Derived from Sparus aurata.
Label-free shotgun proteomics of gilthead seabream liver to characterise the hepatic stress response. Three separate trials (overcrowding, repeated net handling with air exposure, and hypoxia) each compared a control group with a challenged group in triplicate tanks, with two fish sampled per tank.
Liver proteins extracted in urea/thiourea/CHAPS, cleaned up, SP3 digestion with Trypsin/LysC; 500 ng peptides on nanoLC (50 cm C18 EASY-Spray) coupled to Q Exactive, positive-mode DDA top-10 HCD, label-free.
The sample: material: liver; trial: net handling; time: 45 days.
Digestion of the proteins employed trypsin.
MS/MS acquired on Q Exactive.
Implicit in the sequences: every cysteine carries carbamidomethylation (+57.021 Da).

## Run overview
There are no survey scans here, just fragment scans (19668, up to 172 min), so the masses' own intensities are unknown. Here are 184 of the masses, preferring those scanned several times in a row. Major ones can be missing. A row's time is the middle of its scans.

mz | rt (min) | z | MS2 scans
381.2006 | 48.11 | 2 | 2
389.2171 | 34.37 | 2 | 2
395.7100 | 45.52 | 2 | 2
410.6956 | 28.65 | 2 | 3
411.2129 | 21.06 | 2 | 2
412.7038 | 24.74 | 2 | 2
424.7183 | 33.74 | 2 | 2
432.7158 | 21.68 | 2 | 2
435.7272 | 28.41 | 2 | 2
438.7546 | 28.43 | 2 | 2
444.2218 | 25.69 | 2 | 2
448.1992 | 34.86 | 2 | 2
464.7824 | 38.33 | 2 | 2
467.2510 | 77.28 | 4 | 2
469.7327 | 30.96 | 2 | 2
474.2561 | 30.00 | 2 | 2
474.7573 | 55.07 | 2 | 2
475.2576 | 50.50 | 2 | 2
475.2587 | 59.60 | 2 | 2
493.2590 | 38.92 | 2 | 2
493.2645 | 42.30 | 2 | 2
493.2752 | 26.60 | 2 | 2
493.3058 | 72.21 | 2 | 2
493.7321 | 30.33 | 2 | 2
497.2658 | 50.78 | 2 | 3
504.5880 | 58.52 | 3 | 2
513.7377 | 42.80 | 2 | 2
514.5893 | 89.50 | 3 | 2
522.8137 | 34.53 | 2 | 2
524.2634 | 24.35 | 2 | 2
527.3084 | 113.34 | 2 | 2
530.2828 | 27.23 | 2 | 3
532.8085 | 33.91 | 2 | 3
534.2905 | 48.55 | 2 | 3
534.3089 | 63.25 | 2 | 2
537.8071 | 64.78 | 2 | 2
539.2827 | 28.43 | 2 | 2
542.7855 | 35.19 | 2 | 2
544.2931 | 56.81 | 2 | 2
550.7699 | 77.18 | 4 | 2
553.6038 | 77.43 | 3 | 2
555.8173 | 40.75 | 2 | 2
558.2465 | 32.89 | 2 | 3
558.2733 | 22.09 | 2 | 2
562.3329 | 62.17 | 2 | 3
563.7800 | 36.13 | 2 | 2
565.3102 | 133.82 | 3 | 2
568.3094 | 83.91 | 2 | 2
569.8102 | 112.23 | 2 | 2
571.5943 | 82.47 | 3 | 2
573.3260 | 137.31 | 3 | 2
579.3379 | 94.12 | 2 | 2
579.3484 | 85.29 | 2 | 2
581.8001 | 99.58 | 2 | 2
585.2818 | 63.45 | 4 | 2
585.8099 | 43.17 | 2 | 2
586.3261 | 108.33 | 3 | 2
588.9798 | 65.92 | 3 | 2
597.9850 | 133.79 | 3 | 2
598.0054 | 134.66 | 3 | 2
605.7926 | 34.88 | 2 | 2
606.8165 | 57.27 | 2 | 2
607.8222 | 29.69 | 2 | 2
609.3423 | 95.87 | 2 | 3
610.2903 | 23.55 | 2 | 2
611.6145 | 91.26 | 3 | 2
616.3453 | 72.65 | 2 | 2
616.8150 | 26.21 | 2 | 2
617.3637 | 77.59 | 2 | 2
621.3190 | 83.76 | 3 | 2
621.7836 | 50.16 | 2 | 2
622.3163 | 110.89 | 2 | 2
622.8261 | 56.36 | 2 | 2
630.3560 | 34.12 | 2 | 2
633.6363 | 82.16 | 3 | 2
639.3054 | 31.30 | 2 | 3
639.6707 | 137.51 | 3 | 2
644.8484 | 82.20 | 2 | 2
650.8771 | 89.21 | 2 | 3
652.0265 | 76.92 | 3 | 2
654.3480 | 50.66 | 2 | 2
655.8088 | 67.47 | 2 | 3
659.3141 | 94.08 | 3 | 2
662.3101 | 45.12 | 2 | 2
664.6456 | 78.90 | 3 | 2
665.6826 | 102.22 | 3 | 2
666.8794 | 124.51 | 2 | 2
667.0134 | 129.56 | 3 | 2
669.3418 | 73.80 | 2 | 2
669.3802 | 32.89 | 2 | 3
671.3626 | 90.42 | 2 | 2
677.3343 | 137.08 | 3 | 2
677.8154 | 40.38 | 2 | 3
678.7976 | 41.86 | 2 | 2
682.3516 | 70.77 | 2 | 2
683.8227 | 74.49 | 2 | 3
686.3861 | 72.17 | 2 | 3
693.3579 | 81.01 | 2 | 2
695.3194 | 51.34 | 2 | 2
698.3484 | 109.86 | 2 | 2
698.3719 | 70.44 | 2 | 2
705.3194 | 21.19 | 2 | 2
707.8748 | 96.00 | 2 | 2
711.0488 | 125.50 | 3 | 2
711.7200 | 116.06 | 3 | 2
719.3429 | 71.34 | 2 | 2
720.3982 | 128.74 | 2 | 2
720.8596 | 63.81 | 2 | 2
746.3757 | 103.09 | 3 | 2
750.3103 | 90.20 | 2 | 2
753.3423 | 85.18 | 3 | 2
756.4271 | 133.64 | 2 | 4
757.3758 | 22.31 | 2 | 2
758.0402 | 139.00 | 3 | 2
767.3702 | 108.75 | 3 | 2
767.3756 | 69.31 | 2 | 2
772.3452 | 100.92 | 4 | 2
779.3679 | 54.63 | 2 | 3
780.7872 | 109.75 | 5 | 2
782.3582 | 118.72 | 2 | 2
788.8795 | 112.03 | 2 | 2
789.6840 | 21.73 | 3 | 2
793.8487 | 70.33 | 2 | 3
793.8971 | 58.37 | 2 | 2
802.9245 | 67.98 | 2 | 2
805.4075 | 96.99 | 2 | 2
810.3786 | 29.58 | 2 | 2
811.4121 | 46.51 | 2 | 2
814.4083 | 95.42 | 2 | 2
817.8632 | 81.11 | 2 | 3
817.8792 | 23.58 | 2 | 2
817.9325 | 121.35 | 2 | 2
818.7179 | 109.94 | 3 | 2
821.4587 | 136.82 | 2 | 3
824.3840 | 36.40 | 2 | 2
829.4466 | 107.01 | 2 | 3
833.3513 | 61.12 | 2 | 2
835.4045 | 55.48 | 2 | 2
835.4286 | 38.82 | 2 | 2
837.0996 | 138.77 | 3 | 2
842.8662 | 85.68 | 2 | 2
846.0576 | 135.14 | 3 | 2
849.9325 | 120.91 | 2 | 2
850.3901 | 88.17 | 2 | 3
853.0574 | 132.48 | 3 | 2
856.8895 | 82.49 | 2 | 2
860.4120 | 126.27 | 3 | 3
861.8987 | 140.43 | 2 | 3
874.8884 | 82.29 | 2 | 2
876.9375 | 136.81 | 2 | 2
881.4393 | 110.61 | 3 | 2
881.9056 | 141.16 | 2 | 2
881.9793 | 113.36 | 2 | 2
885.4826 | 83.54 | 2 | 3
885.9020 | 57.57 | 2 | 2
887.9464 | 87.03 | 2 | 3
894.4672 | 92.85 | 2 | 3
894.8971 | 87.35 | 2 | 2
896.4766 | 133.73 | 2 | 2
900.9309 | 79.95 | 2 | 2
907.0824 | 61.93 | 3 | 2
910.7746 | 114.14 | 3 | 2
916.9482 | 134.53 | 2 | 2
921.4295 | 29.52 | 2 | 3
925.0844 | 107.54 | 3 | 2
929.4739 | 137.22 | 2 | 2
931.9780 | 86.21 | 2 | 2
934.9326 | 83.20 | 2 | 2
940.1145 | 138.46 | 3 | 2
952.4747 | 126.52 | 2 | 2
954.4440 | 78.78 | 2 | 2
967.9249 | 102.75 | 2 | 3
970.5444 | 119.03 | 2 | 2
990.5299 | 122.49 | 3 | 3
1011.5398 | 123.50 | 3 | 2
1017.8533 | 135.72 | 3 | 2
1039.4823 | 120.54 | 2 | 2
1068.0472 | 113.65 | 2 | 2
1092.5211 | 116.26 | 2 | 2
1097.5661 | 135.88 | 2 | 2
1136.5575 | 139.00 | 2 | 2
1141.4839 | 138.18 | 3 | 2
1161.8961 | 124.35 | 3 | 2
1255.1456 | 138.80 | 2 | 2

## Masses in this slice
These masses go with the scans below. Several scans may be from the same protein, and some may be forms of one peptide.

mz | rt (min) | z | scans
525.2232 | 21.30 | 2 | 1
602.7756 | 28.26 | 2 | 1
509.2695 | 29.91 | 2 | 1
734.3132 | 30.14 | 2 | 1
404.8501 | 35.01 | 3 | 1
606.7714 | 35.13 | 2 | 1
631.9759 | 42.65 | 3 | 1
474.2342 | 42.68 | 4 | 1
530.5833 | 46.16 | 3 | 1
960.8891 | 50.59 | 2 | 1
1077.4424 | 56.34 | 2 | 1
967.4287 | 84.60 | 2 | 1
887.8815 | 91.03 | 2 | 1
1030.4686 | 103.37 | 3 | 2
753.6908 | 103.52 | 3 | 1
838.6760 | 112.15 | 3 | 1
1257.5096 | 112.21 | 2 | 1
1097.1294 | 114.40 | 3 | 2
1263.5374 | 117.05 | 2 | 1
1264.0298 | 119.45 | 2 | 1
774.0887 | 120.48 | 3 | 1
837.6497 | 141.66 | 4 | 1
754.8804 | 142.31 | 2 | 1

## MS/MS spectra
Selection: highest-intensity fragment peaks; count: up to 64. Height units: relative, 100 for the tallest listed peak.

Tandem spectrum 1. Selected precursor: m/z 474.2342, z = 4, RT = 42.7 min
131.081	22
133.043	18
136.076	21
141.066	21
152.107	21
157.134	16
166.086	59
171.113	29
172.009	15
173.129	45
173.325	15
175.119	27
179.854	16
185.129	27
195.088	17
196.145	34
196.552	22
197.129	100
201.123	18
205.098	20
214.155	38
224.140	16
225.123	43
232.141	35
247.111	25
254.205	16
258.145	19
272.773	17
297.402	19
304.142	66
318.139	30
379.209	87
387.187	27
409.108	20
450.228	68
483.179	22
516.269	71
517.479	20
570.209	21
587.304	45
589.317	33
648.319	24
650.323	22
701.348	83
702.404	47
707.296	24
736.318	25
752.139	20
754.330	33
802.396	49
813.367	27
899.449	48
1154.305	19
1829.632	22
Explained peaks:
| m/z | ion |
|---|---|
| 133.043 | Imm-C(cam) |
| 175.119 | y1 |
| 214.155 | a2 |
| 224.140 | b2-H2O |
| 225.123 | b2-NH3 |
| 232.141 | y2 |
| 318.139 | b6-H2O++ |
| 379.209 | y3 |
| 450.228 | y8++ |
| 516.269 | y4 |
| 587.304 | y5 |
| 701.348 | y6 |
| 707.296 | b7-NH3 |
| 802.396 | y7 |
| 899.449 | y8 |
Sequences that fit: {"QLGCGHAISAPTNAHFGR": 0.90}
From: Soluble scavenger receptor cysteine-rich domain-containing protein SSC5D (LOC115573554, A0A671VY82)

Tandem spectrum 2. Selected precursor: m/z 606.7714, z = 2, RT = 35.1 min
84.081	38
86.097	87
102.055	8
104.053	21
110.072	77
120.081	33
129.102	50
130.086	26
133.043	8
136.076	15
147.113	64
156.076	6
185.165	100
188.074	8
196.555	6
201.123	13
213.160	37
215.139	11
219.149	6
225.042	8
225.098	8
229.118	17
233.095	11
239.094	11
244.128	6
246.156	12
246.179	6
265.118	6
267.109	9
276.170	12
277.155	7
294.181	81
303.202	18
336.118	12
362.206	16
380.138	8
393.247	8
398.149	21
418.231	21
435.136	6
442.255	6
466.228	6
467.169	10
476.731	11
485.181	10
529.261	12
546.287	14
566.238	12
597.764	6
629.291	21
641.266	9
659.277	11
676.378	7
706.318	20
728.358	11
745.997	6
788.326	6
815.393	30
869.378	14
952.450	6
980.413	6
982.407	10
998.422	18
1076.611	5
Explained peaks:
| m/z | ion |
|---|---|
| 84.081 | Imm-K-NH3 |
| 102.055 | Imm-E |
| 104.053 | Imm-M |
| 110.072 | Imm-H |
| 120.081 | Imm-F |
| 129.102 | y1-H2O |
| 130.086 | y1-NH3 |
| 136.076 | Imm-Y |
| 147.113 | y1 |
| 225.098 | int HS |
| 233.095 | a2 |
| 267.109 | int EH |
| 276.170 | y2-H2O |
| 277.155 | y2-NH3 |
| 294.181 | y2 |
| 336.118 | int YGD |
| 380.138 | b3-H2O |
| 398.149 | b3 |
| 466.228 | y4 |
| 467.169 | b4-H2O |
| 476.731 | y8++ |
| 485.181 | b4 |
| 566.238 | b5-H2O |
| 597.764 | parent-H2O++ |
| 629.291 | y5 |
| 728.358 | y6 |
| 815.393 | y7 |
| 952.450 | y8 |
Sequences that fit: {"MEHSVYGDFK": 0.99}
From: Glycine N-methyltransferase (GNMT, A0A671WPK4)

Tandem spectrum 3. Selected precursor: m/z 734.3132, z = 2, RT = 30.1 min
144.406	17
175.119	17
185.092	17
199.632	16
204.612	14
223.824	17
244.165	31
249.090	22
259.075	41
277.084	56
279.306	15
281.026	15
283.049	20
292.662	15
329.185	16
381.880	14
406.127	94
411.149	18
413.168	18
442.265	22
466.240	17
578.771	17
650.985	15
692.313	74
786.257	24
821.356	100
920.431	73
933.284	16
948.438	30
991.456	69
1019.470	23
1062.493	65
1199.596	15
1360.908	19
Explained peaks:
| m/z | ion |
|---|---|
| 175.119 | y1 |
| 249.090 | a2 |
| 259.075 | b2-H2O |
| 277.084 | b2 |
| 406.127 | b3 |
| 413.168 | b4-CH4SO |
| 692.313 | y6 |
| 821.356 | y7 |
| 920.431 | y8 |
| 991.456 | y9 |
| 1062.493 | y10 |
Sequences that fit: {"M[Oxidation]EEAAVECSGNVR": 0.99}
From: Soluble scavenger receptor cysteine-rich domain-containing protein SSC5D (LOC115573554, A0A671VY82)

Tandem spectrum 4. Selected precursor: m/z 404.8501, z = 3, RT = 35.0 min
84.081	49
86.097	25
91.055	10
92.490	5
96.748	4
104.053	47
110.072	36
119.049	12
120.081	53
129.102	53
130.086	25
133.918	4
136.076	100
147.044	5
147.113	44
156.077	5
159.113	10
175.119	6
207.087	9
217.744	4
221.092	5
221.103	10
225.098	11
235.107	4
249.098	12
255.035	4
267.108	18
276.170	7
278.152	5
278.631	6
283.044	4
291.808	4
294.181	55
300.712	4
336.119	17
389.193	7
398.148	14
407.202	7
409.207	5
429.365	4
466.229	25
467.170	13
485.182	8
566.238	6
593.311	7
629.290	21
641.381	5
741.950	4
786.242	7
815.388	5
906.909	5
The same neutral mass as scan 2, at another charge and at about the same time. Shared peaks include that scan's b3, b4, y1, y2, y4, y5 and y7.
Explained peaks:
| m/z | ion |
|---|---|
| 84.081 | Imm-K-NH3 |
| 104.053 | Imm-M |
| 110.072 | Imm-H |
| 120.081 | Imm-F |
| 129.102 | y1-H2O |
| 130.086 | y1-NH3 |
| 136.076 | Imm-Y |
| 147.113 | y1 |
| 207.087 | int HS-H2O |
| 221.092 | int YG |
| 225.098 | int HS |
| 249.098 | int EH-H2O |
| 267.108 | int EH |
| 276.170 | y2-H2O |
| 294.181 | y2 |
| 336.119 | int YGD |
| 398.148 | b3 |
| 409.207 | y3 |
| 466.229 | y4 |
| 467.170 | b4-H2O |
| 485.182 | b4 |
| 566.238 | b5-H2O |
| 629.290 | y5 |
| 815.388 | y7 |
Sequences that fit: {"MEHSVYGDFK": 0.99}
From: Glycine N-methyltransferase (GNMT, A0A671WPK4)

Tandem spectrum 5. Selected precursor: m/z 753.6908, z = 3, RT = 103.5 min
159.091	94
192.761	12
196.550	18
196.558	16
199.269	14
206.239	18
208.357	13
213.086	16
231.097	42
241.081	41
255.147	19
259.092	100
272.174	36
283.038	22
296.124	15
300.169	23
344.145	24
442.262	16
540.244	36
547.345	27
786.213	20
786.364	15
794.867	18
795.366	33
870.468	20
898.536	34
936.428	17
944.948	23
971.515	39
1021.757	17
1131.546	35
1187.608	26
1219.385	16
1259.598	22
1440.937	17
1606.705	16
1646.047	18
Explained peaks:
| m/z | ion |
|---|---|
| 159.091 | Imm-W |
| 231.097 | a2 |
| 241.081 | b2-H2O |
| 259.092 | b2 |
| 272.174 | int IW-CO |
| 300.169 | int IW |
| 344.145 | int LDD |
| 540.244 | b4-H2O |
| 547.345 | y5 |
| 786.364 | b6 |
| 794.867 | y14++ |
| 795.366 | y14++ 13C |
| 870.468 | y8 |
| 971.515 | y9 |
| 1131.546 | y10 |
| 1259.598 | y11 |
Sequences that fit: {"EEIWLDDVQCTGHESSLLK": 0.90}
From: Soluble scavenger receptor cysteine-rich domain-containing protein SSC5D (LOC115573554, A0A671VY82)

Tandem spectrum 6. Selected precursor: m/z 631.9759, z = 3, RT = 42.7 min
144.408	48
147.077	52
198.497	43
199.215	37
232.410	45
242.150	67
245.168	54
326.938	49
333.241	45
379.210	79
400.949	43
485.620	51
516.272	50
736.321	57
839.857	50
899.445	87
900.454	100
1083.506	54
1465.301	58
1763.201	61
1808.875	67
Same neutral mass as scan 1, in a different charge state and at about the same time. The peaks in common include that scan's y3, y4 and y8.
Explained peaks:
| m/z | ion |
|---|---|
| 242.150 | b2 |
| 379.210 | y3 |
| 516.272 | y4 |
| 899.445 | y8 |
| 900.454 | y8 13C |
Sequences that fit: {"QLGCGHAISAPTNAHFGR": 0.60}
From: Soluble scavenger receptor cysteine-rich domain-containing protein SSC5D (LOC115573554, A0A671VY82), if the peptide is right

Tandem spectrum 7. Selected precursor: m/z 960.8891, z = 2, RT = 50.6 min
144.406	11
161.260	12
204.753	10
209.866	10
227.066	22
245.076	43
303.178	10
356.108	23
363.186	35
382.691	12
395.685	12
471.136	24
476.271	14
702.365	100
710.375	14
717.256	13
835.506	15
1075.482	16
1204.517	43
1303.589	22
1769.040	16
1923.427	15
Explained peaks:
| m/z | ion |
|---|---|
| 227.066 | b2-H2O |
| 245.076 | b2 |
| 356.108 | b3-H2O |
| 363.186 | y3 |
| 471.136 | b4-H2O |
| 476.271 | y4 |
| 702.365 | y6 |
| 717.256 | b6 |
| 1075.482 | y9 |
| 1204.517 | y10 |
| 1303.589 | y11 |
Sequences that fit: {"EDEDEVEEEDPEISEK": 0.90}
From: Coatomer subunit beta' (COPB2, A0A671Z3D3)

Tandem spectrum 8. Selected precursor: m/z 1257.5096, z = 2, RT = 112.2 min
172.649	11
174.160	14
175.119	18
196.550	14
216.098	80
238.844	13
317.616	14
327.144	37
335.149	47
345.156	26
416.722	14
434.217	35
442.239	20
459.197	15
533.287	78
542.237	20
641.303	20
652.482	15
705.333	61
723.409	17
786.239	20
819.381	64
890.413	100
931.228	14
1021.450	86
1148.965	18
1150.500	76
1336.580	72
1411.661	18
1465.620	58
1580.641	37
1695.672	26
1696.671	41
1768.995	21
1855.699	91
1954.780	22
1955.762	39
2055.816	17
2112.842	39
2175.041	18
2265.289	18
Explained peaks:
| m/z | ion |
|---|---|
| 175.119 | y1 |
| 216.098 | b2 |
| 327.144 | int WGT-H2O |
| 335.149 | y2 |
| 345.156 | int WGT |
| 434.217 | y3 |
| 459.197 | b4 |
| 533.287 | y4 |
| 542.237 | b5-H2O |
| 641.303 | b6-H2O |
| 705.333 | y6 |
| 819.381 | y7 |
| 890.413 | y8 |
| 1021.450 | y9 |
| 1150.500 | y10 |
| 1336.580 | y11 |
| 1465.620 | y12 |
| 1580.641 | y13 |
| 1855.699 | y15 |
| 1954.780 | y16 |
| 2055.816 | y17 |
| 2112.842 | y18 |
Sequences that fit: {"SQWGTVCDDEWEMANGDVVCR": 0.99}
From: Soluble scavenger receptor cysteine-rich domain-containing protein SSC5D (LOC115573554, A0A671VY82)

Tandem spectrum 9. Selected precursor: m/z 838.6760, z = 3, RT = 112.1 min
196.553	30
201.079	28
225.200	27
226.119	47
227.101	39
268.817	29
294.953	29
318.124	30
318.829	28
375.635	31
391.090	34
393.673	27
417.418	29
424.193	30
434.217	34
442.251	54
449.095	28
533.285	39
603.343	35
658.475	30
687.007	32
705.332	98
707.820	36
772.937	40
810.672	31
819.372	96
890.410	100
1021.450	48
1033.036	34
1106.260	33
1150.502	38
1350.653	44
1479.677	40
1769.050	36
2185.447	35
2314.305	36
The same neutral mass as scan 8, in a different charge state and at about the same time. The peaks in common include that scan's y3, y4, y6, y7, y8, y9 and y10.
Explained peaks:
| m/z | ion |
|---|---|
| 318.124 | y2-NH3 |
| 391.090 | int CDD |
| 434.217 | y3 |
| 533.285 | y4 |
| 705.332 | y6 |
| 819.372 | y7 |
| 890.410 | y8 |
| 1021.450 | y9 |
| 1150.502 | y10 |
Sequences that fit: {"SQWGTVCDDEWEMANGDVVCR": 0.90}
From: Soluble scavenger receptor cysteine-rich domain-containing protein SSC5D (LOC115573554, A0A671VY82)

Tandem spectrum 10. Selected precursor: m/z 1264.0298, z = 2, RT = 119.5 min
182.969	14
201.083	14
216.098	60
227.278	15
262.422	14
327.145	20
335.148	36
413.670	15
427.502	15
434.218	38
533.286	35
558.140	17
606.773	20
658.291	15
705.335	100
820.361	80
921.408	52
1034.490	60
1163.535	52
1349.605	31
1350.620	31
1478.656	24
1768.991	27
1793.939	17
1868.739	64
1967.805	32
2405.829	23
Explained peaks:
| m/z | ion |
|---|---|
| 216.098 | b2 |
| 335.148 | y2 |
| 434.218 | y3 |
| 533.286 | y4 |
| 705.335 | y6 |
| 820.361 | y7 |
| 921.408 | y8 |
| 1034.490 | y9 |
| 1163.535 | y10 |
| 1349.605 | y11 |
| 1350.620 | y11 13C |
| 1478.656 | y12 |
| 1868.739 | y15 |
| 1967.805 | y16 |
Sequences that fit: {"SQWGTVCDDEWELTN[Deamidated]GDVVCR": 0.99}
From: a variant or close relative of Soluble scavenger receptor cysteine-rich domain-containing protein SSC5D (LOC115573554, A0A671VY82)

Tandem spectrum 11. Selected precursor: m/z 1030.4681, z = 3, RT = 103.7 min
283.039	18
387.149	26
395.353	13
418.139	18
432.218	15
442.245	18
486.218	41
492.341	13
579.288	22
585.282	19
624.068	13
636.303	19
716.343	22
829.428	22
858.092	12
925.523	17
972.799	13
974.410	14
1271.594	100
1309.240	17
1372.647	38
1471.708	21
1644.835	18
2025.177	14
Explained peaks:
| m/z | ion |
|---|---|
| 387.149 | b4 |
| 418.139 | int CQE |
| 432.218 | y4 |
| 486.218 | b5 |
| 579.288 | y5 |
| 585.282 | b6 |
| 636.303 | y11++ |
| 716.343 | y6 |
| 829.428 | y7 |
| 1271.594 | y11 |
| 1372.647 | y12 |
| 1471.708 | y13 |
Sequences that fit: {"AEADVVCQEINCGTAVTPTEDLHFGEAR": 0.90}
From: Soluble scavenger receptor cysteine-rich domain-containing protein SSC5D (LOC115573554, A0A671VY82)

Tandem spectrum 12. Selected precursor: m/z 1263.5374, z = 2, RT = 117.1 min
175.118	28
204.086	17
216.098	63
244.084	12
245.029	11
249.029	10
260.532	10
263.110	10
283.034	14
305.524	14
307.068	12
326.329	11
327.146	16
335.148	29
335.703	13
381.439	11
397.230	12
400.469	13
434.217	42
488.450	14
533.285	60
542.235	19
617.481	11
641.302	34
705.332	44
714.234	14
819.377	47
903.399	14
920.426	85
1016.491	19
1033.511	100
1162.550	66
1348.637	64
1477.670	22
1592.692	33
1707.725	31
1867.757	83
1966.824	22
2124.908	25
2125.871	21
Against scan 10, the neutral mass is about 0.98 Da lighter. The peaks in common include scan 10's b2, y2, y3, y4 and y6. Shifted by that mass: that scan's y7 to 819.377, y8 to 920.426, y9 to 1033.511, y10 to 1162.550, y11 to 1348.637.
Explained peaks:
| m/z | ion |
|---|---|
| 175.118 | y1 |
| 216.098 | b2 |
| 335.148 | y2 |
| 434.217 | y3 |
| 533.285 | y4 |
| 542.235 | b5-H2O |
| 641.302 | b6-H2O |
| 705.332 | y6 |
| 819.377 | y7 |
| 903.399 | y8-NH3 |
| 920.426 | y8 |
| 1016.491 | y9-NH3 |
| 1033.511 | y9 |
| 1162.550 | y10 |
| 1348.637 | y11 |
| 1477.670 | y12 |
| 1592.692 | y13 |
| 1867.757 | y15 |
| 1966.824 | y16 |
| 2124.908 | y18 |
Sequences that fit: {"SQWGTVCDDEWELTNGDVVCR": 0.99}
From: a variant or close relative of Soluble scavenger receptor cysteine-rich domain-containing protein SSC5D (LOC115573554, A0A671VY82)

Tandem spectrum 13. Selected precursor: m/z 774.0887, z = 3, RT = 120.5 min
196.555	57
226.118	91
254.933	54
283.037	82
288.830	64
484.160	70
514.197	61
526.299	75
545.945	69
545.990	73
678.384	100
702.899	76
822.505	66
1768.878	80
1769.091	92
Explained peaks:
| m/z | ion |
|---|---|
| 526.299 | b5 |
| 678.384 | y13++ |
Sequences that fit: {"LANQVIYYPQGNVAELSITVK": 0.60}
From: Soluble scavenger receptor cysteine-rich domain-containing protein SSC5D (LOC115573554, A0A671VY82), if the peptide is right

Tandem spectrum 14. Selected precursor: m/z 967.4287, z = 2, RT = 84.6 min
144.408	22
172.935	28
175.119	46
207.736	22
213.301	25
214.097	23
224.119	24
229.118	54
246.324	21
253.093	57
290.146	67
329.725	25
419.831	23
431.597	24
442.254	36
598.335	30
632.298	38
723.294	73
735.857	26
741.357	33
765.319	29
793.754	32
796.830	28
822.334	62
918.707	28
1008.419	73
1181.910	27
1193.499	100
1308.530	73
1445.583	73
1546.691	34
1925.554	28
Explained peaks:
| m/z | ion |
|---|---|
| 175.119 | y1 |
| 229.118 | b2 |
| 253.093 | int HD |
| 290.146 | y2 |
| 723.294 | y12++ |
| 741.357 | b6 |
| 765.319 | y6 |
| 796.830 | y13++ |
| 822.334 | y7 |
| 1008.419 | y8 |
| 1193.499 | y10 |
| 1308.530 | y11 |
| 1445.583 | y12 |
Sequences that fit: {"VELFHDGQWGTVCDDR": 0.99}
From: Soluble scavenger receptor cysteine-rich domain-containing protein SSC5D (LOC115573554, A0A671VY82)

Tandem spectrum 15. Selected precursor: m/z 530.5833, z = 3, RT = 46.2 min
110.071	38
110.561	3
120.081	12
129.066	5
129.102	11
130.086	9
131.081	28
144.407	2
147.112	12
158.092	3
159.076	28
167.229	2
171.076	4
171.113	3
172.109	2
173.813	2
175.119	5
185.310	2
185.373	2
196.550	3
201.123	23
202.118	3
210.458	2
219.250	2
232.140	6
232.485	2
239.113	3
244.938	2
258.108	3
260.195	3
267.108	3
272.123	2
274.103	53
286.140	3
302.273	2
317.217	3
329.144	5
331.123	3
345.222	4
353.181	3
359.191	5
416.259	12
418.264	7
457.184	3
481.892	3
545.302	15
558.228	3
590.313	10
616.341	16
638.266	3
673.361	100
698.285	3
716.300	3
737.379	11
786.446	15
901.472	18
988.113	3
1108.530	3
Explained peaks:
| m/z | ion |
|---|---|
| 110.071 | Imm-H |
| 120.081 | Imm-F |
| 129.102 | y1-H2O |
| 130.086 | y1-NH3 |
| 147.112 | y1 |
| 201.123 | y4-NH3++ |
| 260.195 | y2 |
| 274.103 | int GDT |
| 317.217 | y3 |
| 331.123 | int GDTG |
| 418.264 | y4 |
| 457.184 | int HFGD |
| 590.313 | y6 |
| 698.285 | b6-H2O |
| 716.300 | b6 |
| 737.379 | y7 |
| 1108.530 | y10 |
Sequences that fit: {"NTHESFHFGDTGLK": 0.99}
From: Soluble scavenger receptor cysteine-rich domain-containing protein SSC5D (LOC115573554, A0A671VY82)

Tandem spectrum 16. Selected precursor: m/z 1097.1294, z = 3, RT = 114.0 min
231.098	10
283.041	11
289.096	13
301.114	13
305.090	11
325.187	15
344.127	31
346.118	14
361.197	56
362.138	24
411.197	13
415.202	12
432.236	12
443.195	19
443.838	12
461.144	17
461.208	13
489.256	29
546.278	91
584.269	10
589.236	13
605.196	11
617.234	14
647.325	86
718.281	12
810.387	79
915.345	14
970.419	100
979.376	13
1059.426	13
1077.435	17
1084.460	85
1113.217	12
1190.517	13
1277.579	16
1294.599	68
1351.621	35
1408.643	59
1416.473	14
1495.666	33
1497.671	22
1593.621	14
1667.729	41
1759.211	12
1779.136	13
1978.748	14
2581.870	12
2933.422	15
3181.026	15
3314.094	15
Explained peaks:
| m/z | ion |
|---|---|
| 231.098 | b2 |
| 289.096 | int CQ |
| 301.114 | int QGD |
| 305.090 | int SGC |
| 325.187 | int PLN |
| 344.127 | b3-H2O |
| 346.118 | int GCQ |
| 361.197 | y2 |
| 362.138 | b3 |
| 432.236 | y3 |
| 443.195 | b4-H2O |
| 461.144 | int CQGD |
| 461.208 | b4 |
| 489.256 | y4 |
| 546.278 | y5 |
| 647.325 | y6 |
| 810.387 | y7 |
| 970.419 | y8 |
| 1059.426 | b11-H2O |
| 1077.435 | b11 |
| 1084.460 | y9 |
| 1190.517 | b12 |
| 1277.579 | y11-NH3 |
| 1294.599 | y11 |
| 1351.621 | y12 |
| 1408.643 | y13 |
| 1495.666 | y14 |
| 1667.729 | y16 |
| 1978.748 | b21-NH3 |
Sequences that fit: {"ETMVCAGGDGVISGCQGDSGGPLNCYTGGAWR": 0.75}

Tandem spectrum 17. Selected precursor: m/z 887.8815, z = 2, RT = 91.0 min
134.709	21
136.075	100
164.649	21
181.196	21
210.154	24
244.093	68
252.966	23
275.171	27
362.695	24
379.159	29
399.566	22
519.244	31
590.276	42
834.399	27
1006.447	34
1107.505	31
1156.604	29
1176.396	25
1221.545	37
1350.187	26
Explained peaks:
| m/z | ion |
|---|---|
| 136.075 | Imm-Y |
| 244.093 | b3 |
| 275.171 | y2 |
| 519.244 | y4 |
| 590.276 | y5 |
| 834.399 | y7 |
| 1006.447 | y9 |
| 1107.505 | y10 |
| 1221.545 | y11 |
Sequences that fit: {"GDAYFNTGDLMAEDQK": 0.99}
From: long-chain-fatty-acid--CoA ligase (SLC27A6, A0A671W172)

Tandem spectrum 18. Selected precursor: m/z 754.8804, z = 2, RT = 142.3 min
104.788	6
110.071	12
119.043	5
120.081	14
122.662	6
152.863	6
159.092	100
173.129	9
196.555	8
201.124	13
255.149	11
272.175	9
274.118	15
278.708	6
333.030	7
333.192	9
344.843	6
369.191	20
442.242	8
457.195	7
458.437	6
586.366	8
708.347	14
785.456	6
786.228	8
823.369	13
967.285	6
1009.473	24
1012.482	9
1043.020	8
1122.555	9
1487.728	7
Explained peaks:
| m/z | ion |
|---|---|
| 120.081 | Imm-F |
| 159.092 | Imm-W |
| 173.129 | a2 |
| 201.124 | b2 |
| 274.118 | int SW |
| 333.192 | y2 |
| 369.191 | b3-H2O |
| 708.347 | y5 |
| 823.369 | y6 |
| 1009.473 | y8 |
| 1122.555 | y9 |
Sequences that fit: {"LSWLSVDFNNWK": 0.99}
From: Prostaglandin E synthase 3 (ptges3b, A0A671VPR1)

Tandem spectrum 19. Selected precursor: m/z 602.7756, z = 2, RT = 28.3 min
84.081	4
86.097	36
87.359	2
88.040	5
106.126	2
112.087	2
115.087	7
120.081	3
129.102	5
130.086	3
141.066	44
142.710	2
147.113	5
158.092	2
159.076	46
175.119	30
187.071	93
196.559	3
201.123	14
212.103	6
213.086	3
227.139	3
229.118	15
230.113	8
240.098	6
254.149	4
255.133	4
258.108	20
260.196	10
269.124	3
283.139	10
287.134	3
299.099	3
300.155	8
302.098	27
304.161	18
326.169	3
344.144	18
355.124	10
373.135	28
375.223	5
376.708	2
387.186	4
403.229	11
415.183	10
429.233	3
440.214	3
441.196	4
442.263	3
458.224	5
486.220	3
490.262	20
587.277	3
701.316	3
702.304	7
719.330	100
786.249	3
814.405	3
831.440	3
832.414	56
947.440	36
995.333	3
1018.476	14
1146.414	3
Explained peaks:
| m/z | ion |
|---|---|
| 86.097 | Imm-L/I |
| 88.040 | Imm-D |
| 112.087 | Imm-R-NH3 |
| 158.092 | y1-NH3 |
| 159.076 | a2 |
| 175.119 | y1 |
| 187.071 | b2 |
| 201.123 | int DL-CO |
| 229.118 | int DL |
| 230.113 | a3 |
| 240.098 | b3-H2O |
| 258.108 | b3 |
| 287.134 | y2-NH3 |
| 300.155 | int ADL |
| 302.098 | int DAD |
| 304.161 | y2 |
| 344.144 | int DLD |
| 355.124 | b4-H2O |
| 373.135 | b4 |
| 403.229 | y3 |
| 415.183 | int DADL |
| 458.224 | a5 |
| 486.220 | b5 |
| 490.262 | y4 |
| 587.277 | y5-NH3 |
| 701.316 | y6-H2O |
| 702.304 | y6-NH3 |
| 719.330 | y6 |
| 814.405 | y7-H2O |
| 832.414 | y7 |
| 947.440 | y8 |
| 1018.476 | y9 |
Sequences that fit: {"ADADLDNSVER": 0.99}
From: Soluble scavenger receptor cysteine-rich domain-containing protein SSC5D (LOC115573554, A0A671VY82)

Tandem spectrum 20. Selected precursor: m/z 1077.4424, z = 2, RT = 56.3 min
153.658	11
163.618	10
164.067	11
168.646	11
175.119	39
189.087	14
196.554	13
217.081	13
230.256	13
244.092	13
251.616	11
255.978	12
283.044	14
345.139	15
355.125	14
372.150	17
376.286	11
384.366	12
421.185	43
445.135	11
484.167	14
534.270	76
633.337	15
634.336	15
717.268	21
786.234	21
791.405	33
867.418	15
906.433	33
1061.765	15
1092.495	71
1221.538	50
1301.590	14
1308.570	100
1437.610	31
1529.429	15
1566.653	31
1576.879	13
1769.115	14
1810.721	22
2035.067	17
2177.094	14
Explained peaks:
| m/z | ion |
|---|---|
| 175.119 | y1 |
| 189.087 | a2 |
| 217.081 | b2 |
| 244.092 | int QD |
| 345.139 | b3 |
| 372.150 | int QDQ |
| 421.185 | y3 |
| 534.270 | y4 |
| 633.337 | y5 |
| 717.268 | b6 |
| 791.405 | y7 |
| 906.433 | y8 |
| 1092.495 | y10 |
| 1221.538 | y11 |
| 1308.570 | y12 |
| 1437.610 | y13 |
| 1566.653 | y14 |
Sequences that fit: {"SEQDQEESEGEDSAVIMDR": 0.99}
From: Eukaryotic translation initiation factor 3 subunit C (EIF3C, A0A671YKL5)

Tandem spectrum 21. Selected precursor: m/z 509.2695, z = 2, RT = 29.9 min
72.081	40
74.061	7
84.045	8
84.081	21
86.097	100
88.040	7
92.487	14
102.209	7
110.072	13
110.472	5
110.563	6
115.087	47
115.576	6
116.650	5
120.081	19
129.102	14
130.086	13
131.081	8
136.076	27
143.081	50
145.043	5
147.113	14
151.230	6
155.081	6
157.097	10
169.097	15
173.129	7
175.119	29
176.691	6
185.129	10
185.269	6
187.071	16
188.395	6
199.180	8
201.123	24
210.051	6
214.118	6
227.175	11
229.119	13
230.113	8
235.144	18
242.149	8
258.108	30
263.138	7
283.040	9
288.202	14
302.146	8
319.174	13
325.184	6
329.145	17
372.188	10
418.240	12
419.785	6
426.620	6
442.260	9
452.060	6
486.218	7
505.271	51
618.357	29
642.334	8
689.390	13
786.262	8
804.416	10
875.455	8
Explained peaks:
| m/z | ion |
|---|---|
| 72.081 | Imm-V |
| 86.097 | Imm-L/I |
| 88.040 | Imm-D |
| 115.087 | a2 |
| 129.102 | int VG-CO |
| 143.081 | b2 |
| 157.097 | int VG |
| 173.129 | int IS-CO |
| 175.119 | y1 |
| 185.129 | int AI |
| 187.071 | int AD |
| 201.123 | int IS |
| 214.118 | b3 |
| 258.108 | int AAD |
| 302.146 | y3-NH3 |
| 319.174 | y3 |
| 329.145 | b4 |
| 418.240 | y4 |
| 505.271 | y5 |
| 618.357 | y6 |
| 689.390 | y7 |
| 804.416 | y8 |
| 875.455 | y9 |
Sequences that fit: {"AAADAISVGSR": 0.99}
From: Tubulin folding cofactor B (TBCB, A0A671VWR8)

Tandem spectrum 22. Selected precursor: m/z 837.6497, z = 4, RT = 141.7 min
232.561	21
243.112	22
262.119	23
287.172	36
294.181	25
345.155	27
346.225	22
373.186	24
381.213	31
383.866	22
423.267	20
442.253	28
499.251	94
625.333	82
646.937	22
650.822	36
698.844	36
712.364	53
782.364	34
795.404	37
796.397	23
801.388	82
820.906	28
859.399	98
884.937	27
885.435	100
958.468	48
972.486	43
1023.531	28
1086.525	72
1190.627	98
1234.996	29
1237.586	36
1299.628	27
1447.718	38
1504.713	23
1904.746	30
Explained peaks:
| m/z | ion |
|---|---|
| 262.119 | int FN |
| 287.172 | b3 |
| 294.181 | y2 |
| 373.186 | int PFQ |
| 381.213 | y3 |
| 499.251 | b5 |
| 625.333 | y5 |
| 698.844 | b13++ |
| 712.364 | y6 |
| 782.364 | b8 |
| 795.404 | y7-CH4SO |
| 820.906 | b15++ |
| 859.399 | y7 |
| 884.937 | b16++ |
| 958.468 | b17++ |
| 972.486 | y8 |
| 1086.525 | y9 |
| 1299.628 | b12 |
Sequences that fit: {"TGKPDPGEVFRDPPFQFNTMNLM[Oxidation]SPFSFK": 0.99}
From: 3-hydroxyanthranilate 3,4-dioxygenase (HAAO, A0A671V7P0)

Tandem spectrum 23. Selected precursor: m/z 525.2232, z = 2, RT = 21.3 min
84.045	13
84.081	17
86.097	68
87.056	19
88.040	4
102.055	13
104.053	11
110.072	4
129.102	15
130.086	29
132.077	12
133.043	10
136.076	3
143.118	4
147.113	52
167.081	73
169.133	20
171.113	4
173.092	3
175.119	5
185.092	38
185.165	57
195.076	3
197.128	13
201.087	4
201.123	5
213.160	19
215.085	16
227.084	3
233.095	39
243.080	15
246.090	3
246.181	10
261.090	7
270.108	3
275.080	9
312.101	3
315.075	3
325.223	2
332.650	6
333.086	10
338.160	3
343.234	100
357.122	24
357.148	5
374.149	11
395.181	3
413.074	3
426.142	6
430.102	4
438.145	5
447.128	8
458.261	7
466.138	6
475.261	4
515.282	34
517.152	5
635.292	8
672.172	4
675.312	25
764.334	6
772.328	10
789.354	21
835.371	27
Explained peaks:
| m/z | ion |
|---|---|
| 84.045 | Imm-E-H2O |
| 84.081 | Imm-K-NH3 |
| 87.056 | Imm-N |
| 88.040 | Imm-D |
| 102.055 | a1 |
| 104.053 | Imm-M |
| 129.102 | y1-H2O |
| 130.086 | y1-NH3 |
| 133.043 | Imm-C(cam) |
| 147.113 | y1 |
| 169.133 | int PV-CO |
| 197.128 | int PV |
| 233.095 | a2 |
| 243.080 | b2-H2O |
| 246.090 | int MN |
| 246.181 | y2 |
| 261.090 | b2 |
| 270.108 | int GDP |
| 275.080 | int NC |
| 325.223 | y3-H2O |
| 333.086 | int CGD |
| 338.160 | y6++ |
| 343.234 | y3 |
| 357.122 | b3-H2O |
| 395.181 | y7++ |
| 447.128 | int NCGD |
| 458.261 | y4 |
| 515.282 | y5 |
| 517.152 | b4-H2O |
| 675.312 | y6 |
| 772.328 | y7-NH3 |
| 789.354 | y7 |
Sequences that fit: {"EMNCGDPVK": 0.99}
From: Soluble scavenger receptor cysteine-rich domain-containing protein SSC5D (LOC115573554, A0A671VY82)

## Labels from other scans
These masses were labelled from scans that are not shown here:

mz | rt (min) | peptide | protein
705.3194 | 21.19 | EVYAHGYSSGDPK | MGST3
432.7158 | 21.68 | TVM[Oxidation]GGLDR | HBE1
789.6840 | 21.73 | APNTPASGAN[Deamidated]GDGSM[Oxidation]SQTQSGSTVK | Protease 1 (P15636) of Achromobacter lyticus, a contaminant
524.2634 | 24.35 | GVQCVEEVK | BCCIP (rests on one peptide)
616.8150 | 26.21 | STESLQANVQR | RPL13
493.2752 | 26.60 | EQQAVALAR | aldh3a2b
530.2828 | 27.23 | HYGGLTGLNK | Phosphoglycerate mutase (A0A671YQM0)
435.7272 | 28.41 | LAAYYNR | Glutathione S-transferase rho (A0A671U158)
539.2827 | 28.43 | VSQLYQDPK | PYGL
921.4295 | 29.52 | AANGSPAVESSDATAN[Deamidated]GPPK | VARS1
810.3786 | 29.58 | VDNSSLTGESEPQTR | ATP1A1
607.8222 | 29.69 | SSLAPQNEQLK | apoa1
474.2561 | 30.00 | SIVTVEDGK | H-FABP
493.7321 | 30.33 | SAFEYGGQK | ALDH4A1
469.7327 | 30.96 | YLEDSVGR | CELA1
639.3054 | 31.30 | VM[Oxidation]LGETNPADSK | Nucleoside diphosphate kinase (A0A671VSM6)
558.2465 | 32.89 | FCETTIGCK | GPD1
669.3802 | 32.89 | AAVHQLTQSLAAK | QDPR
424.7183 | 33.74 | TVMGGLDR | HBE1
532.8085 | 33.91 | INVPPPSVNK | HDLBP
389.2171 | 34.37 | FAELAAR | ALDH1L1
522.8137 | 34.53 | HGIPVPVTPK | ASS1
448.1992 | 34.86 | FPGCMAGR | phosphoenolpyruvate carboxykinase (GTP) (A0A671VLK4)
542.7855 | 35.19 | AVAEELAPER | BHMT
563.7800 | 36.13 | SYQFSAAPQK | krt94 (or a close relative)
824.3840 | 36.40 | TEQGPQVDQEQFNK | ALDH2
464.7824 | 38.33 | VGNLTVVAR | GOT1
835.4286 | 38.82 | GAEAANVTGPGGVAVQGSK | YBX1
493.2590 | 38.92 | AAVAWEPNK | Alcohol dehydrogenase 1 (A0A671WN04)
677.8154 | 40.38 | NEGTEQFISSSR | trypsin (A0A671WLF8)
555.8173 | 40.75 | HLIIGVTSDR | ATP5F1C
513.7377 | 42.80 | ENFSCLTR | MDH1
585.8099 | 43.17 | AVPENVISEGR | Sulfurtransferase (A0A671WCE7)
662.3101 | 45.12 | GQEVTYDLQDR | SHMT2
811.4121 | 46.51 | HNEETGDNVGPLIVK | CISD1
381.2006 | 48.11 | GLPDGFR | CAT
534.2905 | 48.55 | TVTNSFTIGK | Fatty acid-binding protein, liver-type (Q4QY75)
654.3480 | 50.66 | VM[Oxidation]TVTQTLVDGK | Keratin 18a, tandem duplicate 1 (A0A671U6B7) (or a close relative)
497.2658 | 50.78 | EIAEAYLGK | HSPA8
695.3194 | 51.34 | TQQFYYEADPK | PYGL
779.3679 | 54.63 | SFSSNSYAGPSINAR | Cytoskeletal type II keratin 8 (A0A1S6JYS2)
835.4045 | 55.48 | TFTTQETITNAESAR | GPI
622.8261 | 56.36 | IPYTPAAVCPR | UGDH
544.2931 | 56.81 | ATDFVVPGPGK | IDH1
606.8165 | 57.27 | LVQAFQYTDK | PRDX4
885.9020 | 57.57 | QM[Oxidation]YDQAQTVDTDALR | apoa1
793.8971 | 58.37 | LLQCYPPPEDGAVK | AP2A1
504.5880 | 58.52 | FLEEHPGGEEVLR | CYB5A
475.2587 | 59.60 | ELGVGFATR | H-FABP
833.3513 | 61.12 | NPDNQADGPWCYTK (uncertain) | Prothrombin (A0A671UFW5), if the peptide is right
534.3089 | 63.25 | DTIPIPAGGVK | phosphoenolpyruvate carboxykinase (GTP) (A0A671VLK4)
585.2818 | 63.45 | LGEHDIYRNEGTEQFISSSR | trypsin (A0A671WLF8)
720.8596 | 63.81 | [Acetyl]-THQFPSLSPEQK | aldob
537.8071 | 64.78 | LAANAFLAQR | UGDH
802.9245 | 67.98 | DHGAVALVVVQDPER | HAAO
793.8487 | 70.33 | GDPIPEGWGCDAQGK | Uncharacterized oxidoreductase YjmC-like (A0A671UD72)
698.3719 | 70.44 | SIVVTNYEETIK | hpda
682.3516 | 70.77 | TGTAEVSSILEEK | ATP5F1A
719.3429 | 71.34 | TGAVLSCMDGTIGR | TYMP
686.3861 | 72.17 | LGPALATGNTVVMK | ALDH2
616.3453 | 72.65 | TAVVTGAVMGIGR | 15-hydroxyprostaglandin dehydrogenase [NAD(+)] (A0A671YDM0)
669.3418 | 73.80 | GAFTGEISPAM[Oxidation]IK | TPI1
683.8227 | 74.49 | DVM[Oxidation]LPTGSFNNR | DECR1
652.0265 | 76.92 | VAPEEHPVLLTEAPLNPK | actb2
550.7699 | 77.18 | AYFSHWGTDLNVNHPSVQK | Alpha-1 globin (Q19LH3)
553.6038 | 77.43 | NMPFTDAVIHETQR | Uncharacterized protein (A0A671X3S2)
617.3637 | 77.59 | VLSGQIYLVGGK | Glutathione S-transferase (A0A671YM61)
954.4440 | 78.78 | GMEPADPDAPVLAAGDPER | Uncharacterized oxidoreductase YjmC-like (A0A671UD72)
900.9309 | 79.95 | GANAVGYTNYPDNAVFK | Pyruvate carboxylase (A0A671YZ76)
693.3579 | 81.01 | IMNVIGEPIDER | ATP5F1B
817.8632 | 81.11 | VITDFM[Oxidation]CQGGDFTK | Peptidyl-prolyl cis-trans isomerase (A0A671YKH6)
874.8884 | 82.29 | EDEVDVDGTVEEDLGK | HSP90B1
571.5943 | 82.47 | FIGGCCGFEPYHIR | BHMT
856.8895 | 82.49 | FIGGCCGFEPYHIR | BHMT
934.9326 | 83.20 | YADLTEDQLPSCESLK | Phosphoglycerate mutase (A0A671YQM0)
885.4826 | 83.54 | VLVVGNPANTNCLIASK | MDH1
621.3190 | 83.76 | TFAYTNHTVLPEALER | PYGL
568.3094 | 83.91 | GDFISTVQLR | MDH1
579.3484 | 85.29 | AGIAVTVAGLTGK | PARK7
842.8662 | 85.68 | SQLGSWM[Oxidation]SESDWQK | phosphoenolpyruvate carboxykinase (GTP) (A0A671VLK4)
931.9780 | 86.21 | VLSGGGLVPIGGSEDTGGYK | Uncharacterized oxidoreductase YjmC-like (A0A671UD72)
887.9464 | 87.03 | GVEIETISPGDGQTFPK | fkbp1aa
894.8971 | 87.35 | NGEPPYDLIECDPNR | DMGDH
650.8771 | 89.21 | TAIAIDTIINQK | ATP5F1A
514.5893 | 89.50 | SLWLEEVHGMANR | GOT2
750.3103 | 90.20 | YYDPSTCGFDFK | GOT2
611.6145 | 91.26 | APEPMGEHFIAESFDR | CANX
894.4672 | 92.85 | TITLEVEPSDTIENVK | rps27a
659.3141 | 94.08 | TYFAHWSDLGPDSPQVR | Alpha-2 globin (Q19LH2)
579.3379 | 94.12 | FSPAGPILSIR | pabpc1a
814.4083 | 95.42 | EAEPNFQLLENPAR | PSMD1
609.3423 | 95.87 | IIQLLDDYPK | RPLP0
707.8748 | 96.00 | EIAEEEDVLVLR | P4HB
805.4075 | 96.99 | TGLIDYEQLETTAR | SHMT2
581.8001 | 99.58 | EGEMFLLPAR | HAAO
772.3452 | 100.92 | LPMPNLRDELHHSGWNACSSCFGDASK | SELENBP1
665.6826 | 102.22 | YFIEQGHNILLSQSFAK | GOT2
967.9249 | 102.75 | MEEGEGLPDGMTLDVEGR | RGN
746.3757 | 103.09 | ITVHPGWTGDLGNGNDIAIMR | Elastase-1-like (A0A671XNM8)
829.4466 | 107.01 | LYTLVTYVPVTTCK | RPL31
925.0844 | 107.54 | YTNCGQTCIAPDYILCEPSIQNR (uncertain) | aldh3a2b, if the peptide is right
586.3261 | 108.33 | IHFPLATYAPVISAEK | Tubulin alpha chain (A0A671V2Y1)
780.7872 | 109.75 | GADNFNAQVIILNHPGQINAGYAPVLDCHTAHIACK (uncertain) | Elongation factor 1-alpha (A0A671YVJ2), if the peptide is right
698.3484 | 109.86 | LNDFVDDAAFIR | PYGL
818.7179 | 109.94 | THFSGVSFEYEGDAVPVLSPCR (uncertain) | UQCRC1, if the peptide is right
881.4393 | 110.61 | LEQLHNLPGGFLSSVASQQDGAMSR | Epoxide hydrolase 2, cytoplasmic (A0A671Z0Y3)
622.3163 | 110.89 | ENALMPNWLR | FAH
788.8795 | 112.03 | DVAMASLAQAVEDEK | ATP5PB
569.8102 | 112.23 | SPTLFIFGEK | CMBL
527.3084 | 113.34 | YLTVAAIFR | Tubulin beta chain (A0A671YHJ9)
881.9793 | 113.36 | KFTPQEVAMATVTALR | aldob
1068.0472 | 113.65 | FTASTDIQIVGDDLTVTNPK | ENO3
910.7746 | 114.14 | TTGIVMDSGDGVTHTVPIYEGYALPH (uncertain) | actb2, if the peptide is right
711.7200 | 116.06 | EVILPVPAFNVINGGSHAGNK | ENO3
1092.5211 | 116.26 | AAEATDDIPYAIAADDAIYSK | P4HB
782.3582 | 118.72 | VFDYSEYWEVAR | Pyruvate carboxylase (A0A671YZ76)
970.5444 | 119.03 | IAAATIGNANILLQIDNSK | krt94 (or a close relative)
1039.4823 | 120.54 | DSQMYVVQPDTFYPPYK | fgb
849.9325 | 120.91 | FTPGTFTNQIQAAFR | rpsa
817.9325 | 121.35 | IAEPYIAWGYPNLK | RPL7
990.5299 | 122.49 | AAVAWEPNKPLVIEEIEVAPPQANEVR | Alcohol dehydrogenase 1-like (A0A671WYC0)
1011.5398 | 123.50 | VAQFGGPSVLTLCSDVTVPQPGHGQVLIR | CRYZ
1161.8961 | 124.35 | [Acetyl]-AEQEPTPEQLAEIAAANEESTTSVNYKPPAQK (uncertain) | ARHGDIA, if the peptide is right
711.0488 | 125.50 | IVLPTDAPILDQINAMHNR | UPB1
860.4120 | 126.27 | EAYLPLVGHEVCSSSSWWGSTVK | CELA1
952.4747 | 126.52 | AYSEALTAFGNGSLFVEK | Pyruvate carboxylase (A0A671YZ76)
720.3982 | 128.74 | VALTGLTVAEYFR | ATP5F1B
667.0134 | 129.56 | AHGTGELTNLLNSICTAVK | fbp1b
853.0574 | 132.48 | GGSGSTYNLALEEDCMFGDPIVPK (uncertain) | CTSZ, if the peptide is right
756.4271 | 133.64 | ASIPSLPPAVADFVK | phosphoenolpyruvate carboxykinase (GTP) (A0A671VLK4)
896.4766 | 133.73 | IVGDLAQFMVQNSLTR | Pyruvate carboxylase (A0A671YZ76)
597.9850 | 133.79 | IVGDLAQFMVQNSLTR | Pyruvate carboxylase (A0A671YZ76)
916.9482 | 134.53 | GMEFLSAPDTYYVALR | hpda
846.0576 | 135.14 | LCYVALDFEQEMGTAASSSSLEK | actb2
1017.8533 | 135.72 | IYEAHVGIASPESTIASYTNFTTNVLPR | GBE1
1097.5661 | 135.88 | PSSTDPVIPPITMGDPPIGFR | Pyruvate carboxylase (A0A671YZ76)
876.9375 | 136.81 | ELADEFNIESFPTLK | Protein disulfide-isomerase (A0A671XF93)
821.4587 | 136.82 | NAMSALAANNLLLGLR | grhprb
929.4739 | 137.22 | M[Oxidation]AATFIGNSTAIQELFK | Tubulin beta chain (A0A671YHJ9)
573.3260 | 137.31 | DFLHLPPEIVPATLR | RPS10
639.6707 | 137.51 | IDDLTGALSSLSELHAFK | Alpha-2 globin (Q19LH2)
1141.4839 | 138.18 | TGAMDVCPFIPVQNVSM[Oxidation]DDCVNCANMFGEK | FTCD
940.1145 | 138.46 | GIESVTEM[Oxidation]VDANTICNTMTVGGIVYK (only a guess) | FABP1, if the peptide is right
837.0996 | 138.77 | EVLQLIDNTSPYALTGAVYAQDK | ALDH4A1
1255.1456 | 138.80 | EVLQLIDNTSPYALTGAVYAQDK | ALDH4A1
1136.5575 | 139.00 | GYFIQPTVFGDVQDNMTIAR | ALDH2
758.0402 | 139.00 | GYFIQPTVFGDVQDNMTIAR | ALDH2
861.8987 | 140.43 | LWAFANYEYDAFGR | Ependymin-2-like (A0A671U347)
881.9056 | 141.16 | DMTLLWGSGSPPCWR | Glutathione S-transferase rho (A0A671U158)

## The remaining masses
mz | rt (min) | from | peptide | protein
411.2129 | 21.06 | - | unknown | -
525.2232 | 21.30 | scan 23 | EMNCGDPVK | Soluble scavenger receptor cysteine-rich domain-containing protein SSC5D (A0A671VY82)
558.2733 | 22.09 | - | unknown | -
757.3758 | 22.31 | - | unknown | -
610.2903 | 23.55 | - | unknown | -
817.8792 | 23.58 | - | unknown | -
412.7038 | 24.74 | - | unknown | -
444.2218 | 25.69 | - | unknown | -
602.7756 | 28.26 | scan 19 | ADADLDNSVER | Soluble scavenger receptor cysteine-rich domain-containing protein SSC5D (A0A671VY82)
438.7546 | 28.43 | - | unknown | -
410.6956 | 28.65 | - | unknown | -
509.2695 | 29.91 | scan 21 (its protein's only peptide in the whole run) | AAADAISVGSR | TBCB (rests on one peptide)
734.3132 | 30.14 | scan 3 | M[Oxidation]EEAAVECSGNVR | Soluble scavenger receptor cysteine-rich domain-containing protein SSC5D (A0A671VY82)
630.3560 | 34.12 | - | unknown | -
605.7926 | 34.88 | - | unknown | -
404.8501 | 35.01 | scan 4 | MEHSVYGDFK | GNMT
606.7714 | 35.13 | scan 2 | MEHSVYGDFK | GNMT
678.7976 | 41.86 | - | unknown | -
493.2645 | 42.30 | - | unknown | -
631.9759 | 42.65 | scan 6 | QLGCGHAISAPTNAHFGR (uncertain) | Soluble scavenger receptor cysteine-rich domain-containing protein SSC5D (A0A671VY82), if the peptide is right
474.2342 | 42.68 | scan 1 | QLGCGHAISAPTNAHFGR | Soluble scavenger receptor cysteine-rich domain-containing protein SSC5D (A0A671VY82)
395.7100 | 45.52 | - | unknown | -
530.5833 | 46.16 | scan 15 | NTHESFHFGDTGLK | Soluble scavenger receptor cysteine-rich domain-containing protein SSC5D (A0A671VY82)
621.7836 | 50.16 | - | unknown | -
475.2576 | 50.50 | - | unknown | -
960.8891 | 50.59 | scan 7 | EDEDEVEEEDPEISEK | COPB2
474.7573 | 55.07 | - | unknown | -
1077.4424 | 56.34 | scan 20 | SEQDQEESEGEDSAVIMDR | EIF3C
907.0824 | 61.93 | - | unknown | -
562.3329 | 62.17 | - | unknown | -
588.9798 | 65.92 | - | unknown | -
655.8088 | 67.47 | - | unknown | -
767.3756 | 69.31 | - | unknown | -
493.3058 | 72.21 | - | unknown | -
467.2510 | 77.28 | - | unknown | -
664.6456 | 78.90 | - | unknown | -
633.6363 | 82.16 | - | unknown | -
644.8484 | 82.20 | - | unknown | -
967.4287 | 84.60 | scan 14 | VELFHDGQWGTVCDDR | Soluble scavenger receptor cysteine-rich domain-containing protein SSC5D (A0A671VY82)
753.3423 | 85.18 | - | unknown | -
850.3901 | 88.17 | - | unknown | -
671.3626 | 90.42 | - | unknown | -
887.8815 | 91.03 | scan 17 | GDAYFNTGDLMAEDQK | SLC27A6
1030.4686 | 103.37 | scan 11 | AEADVVCQEINCGTAVTPTEDLHFGEAR | Soluble scavenger receptor cysteine-rich domain-containing protein SSC5D (A0A671VY82)
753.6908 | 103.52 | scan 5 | EEIWLDDVQCTGHESSLLK | Soluble scavenger receptor cysteine-rich domain-containing protein SSC5D (A0A671VY82)
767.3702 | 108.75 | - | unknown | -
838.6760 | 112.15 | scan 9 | SQWGTVCDDEWEMANGDVVCR | Soluble scavenger receptor cysteine-rich domain-containing protein SSC5D (A0A671VY82)
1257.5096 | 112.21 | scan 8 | SQWGTVCDDEWEMANGDVVCR | Soluble scavenger receptor cysteine-rich domain-containing protein SSC5D (A0A671VY82)
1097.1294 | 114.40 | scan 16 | ETMVCAGGDGVISGCQGDSGGPLNCYTGGAWR (uncertain) | -
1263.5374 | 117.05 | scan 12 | SQWGTVCDDEWELTNGDVVCR | a variant or close relative of Soluble scavenger receptor cysteine-rich domain-containing protein SSC5D (A0A671VY82)
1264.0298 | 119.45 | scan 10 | SQWGTVCDDEWELTN[Deamidated]GDVVCR | a variant or close relative of Soluble scavenger receptor cysteine-rich domain-containing protein SSC5D (A0A671VY82)
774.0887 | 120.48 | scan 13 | LANQVIYYPQGNVAELSITVK (uncertain) | Soluble scavenger receptor cysteine-rich domain-containing protein SSC5D (A0A671VY82), if the peptide is right
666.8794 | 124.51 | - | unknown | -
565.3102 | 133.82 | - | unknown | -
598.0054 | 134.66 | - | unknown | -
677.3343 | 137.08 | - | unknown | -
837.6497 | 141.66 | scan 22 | TGKPDPGEVFRDPPFQFNTMNLM[Oxidation]SPFSFK | HAAO
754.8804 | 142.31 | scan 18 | LSWLSVDFNNWK | ptges3b

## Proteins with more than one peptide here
- Scans 1, 3, 5, 8, 9, 10, 11, 12, 14, 15, 19 and 23: 10 peptides of Soluble scavenger receptor cysteine-rich domain-containing protein SSC5D (LOC115573554, A0A671VY82) or of its close relatives. Scans 6 and 13 may belong here too.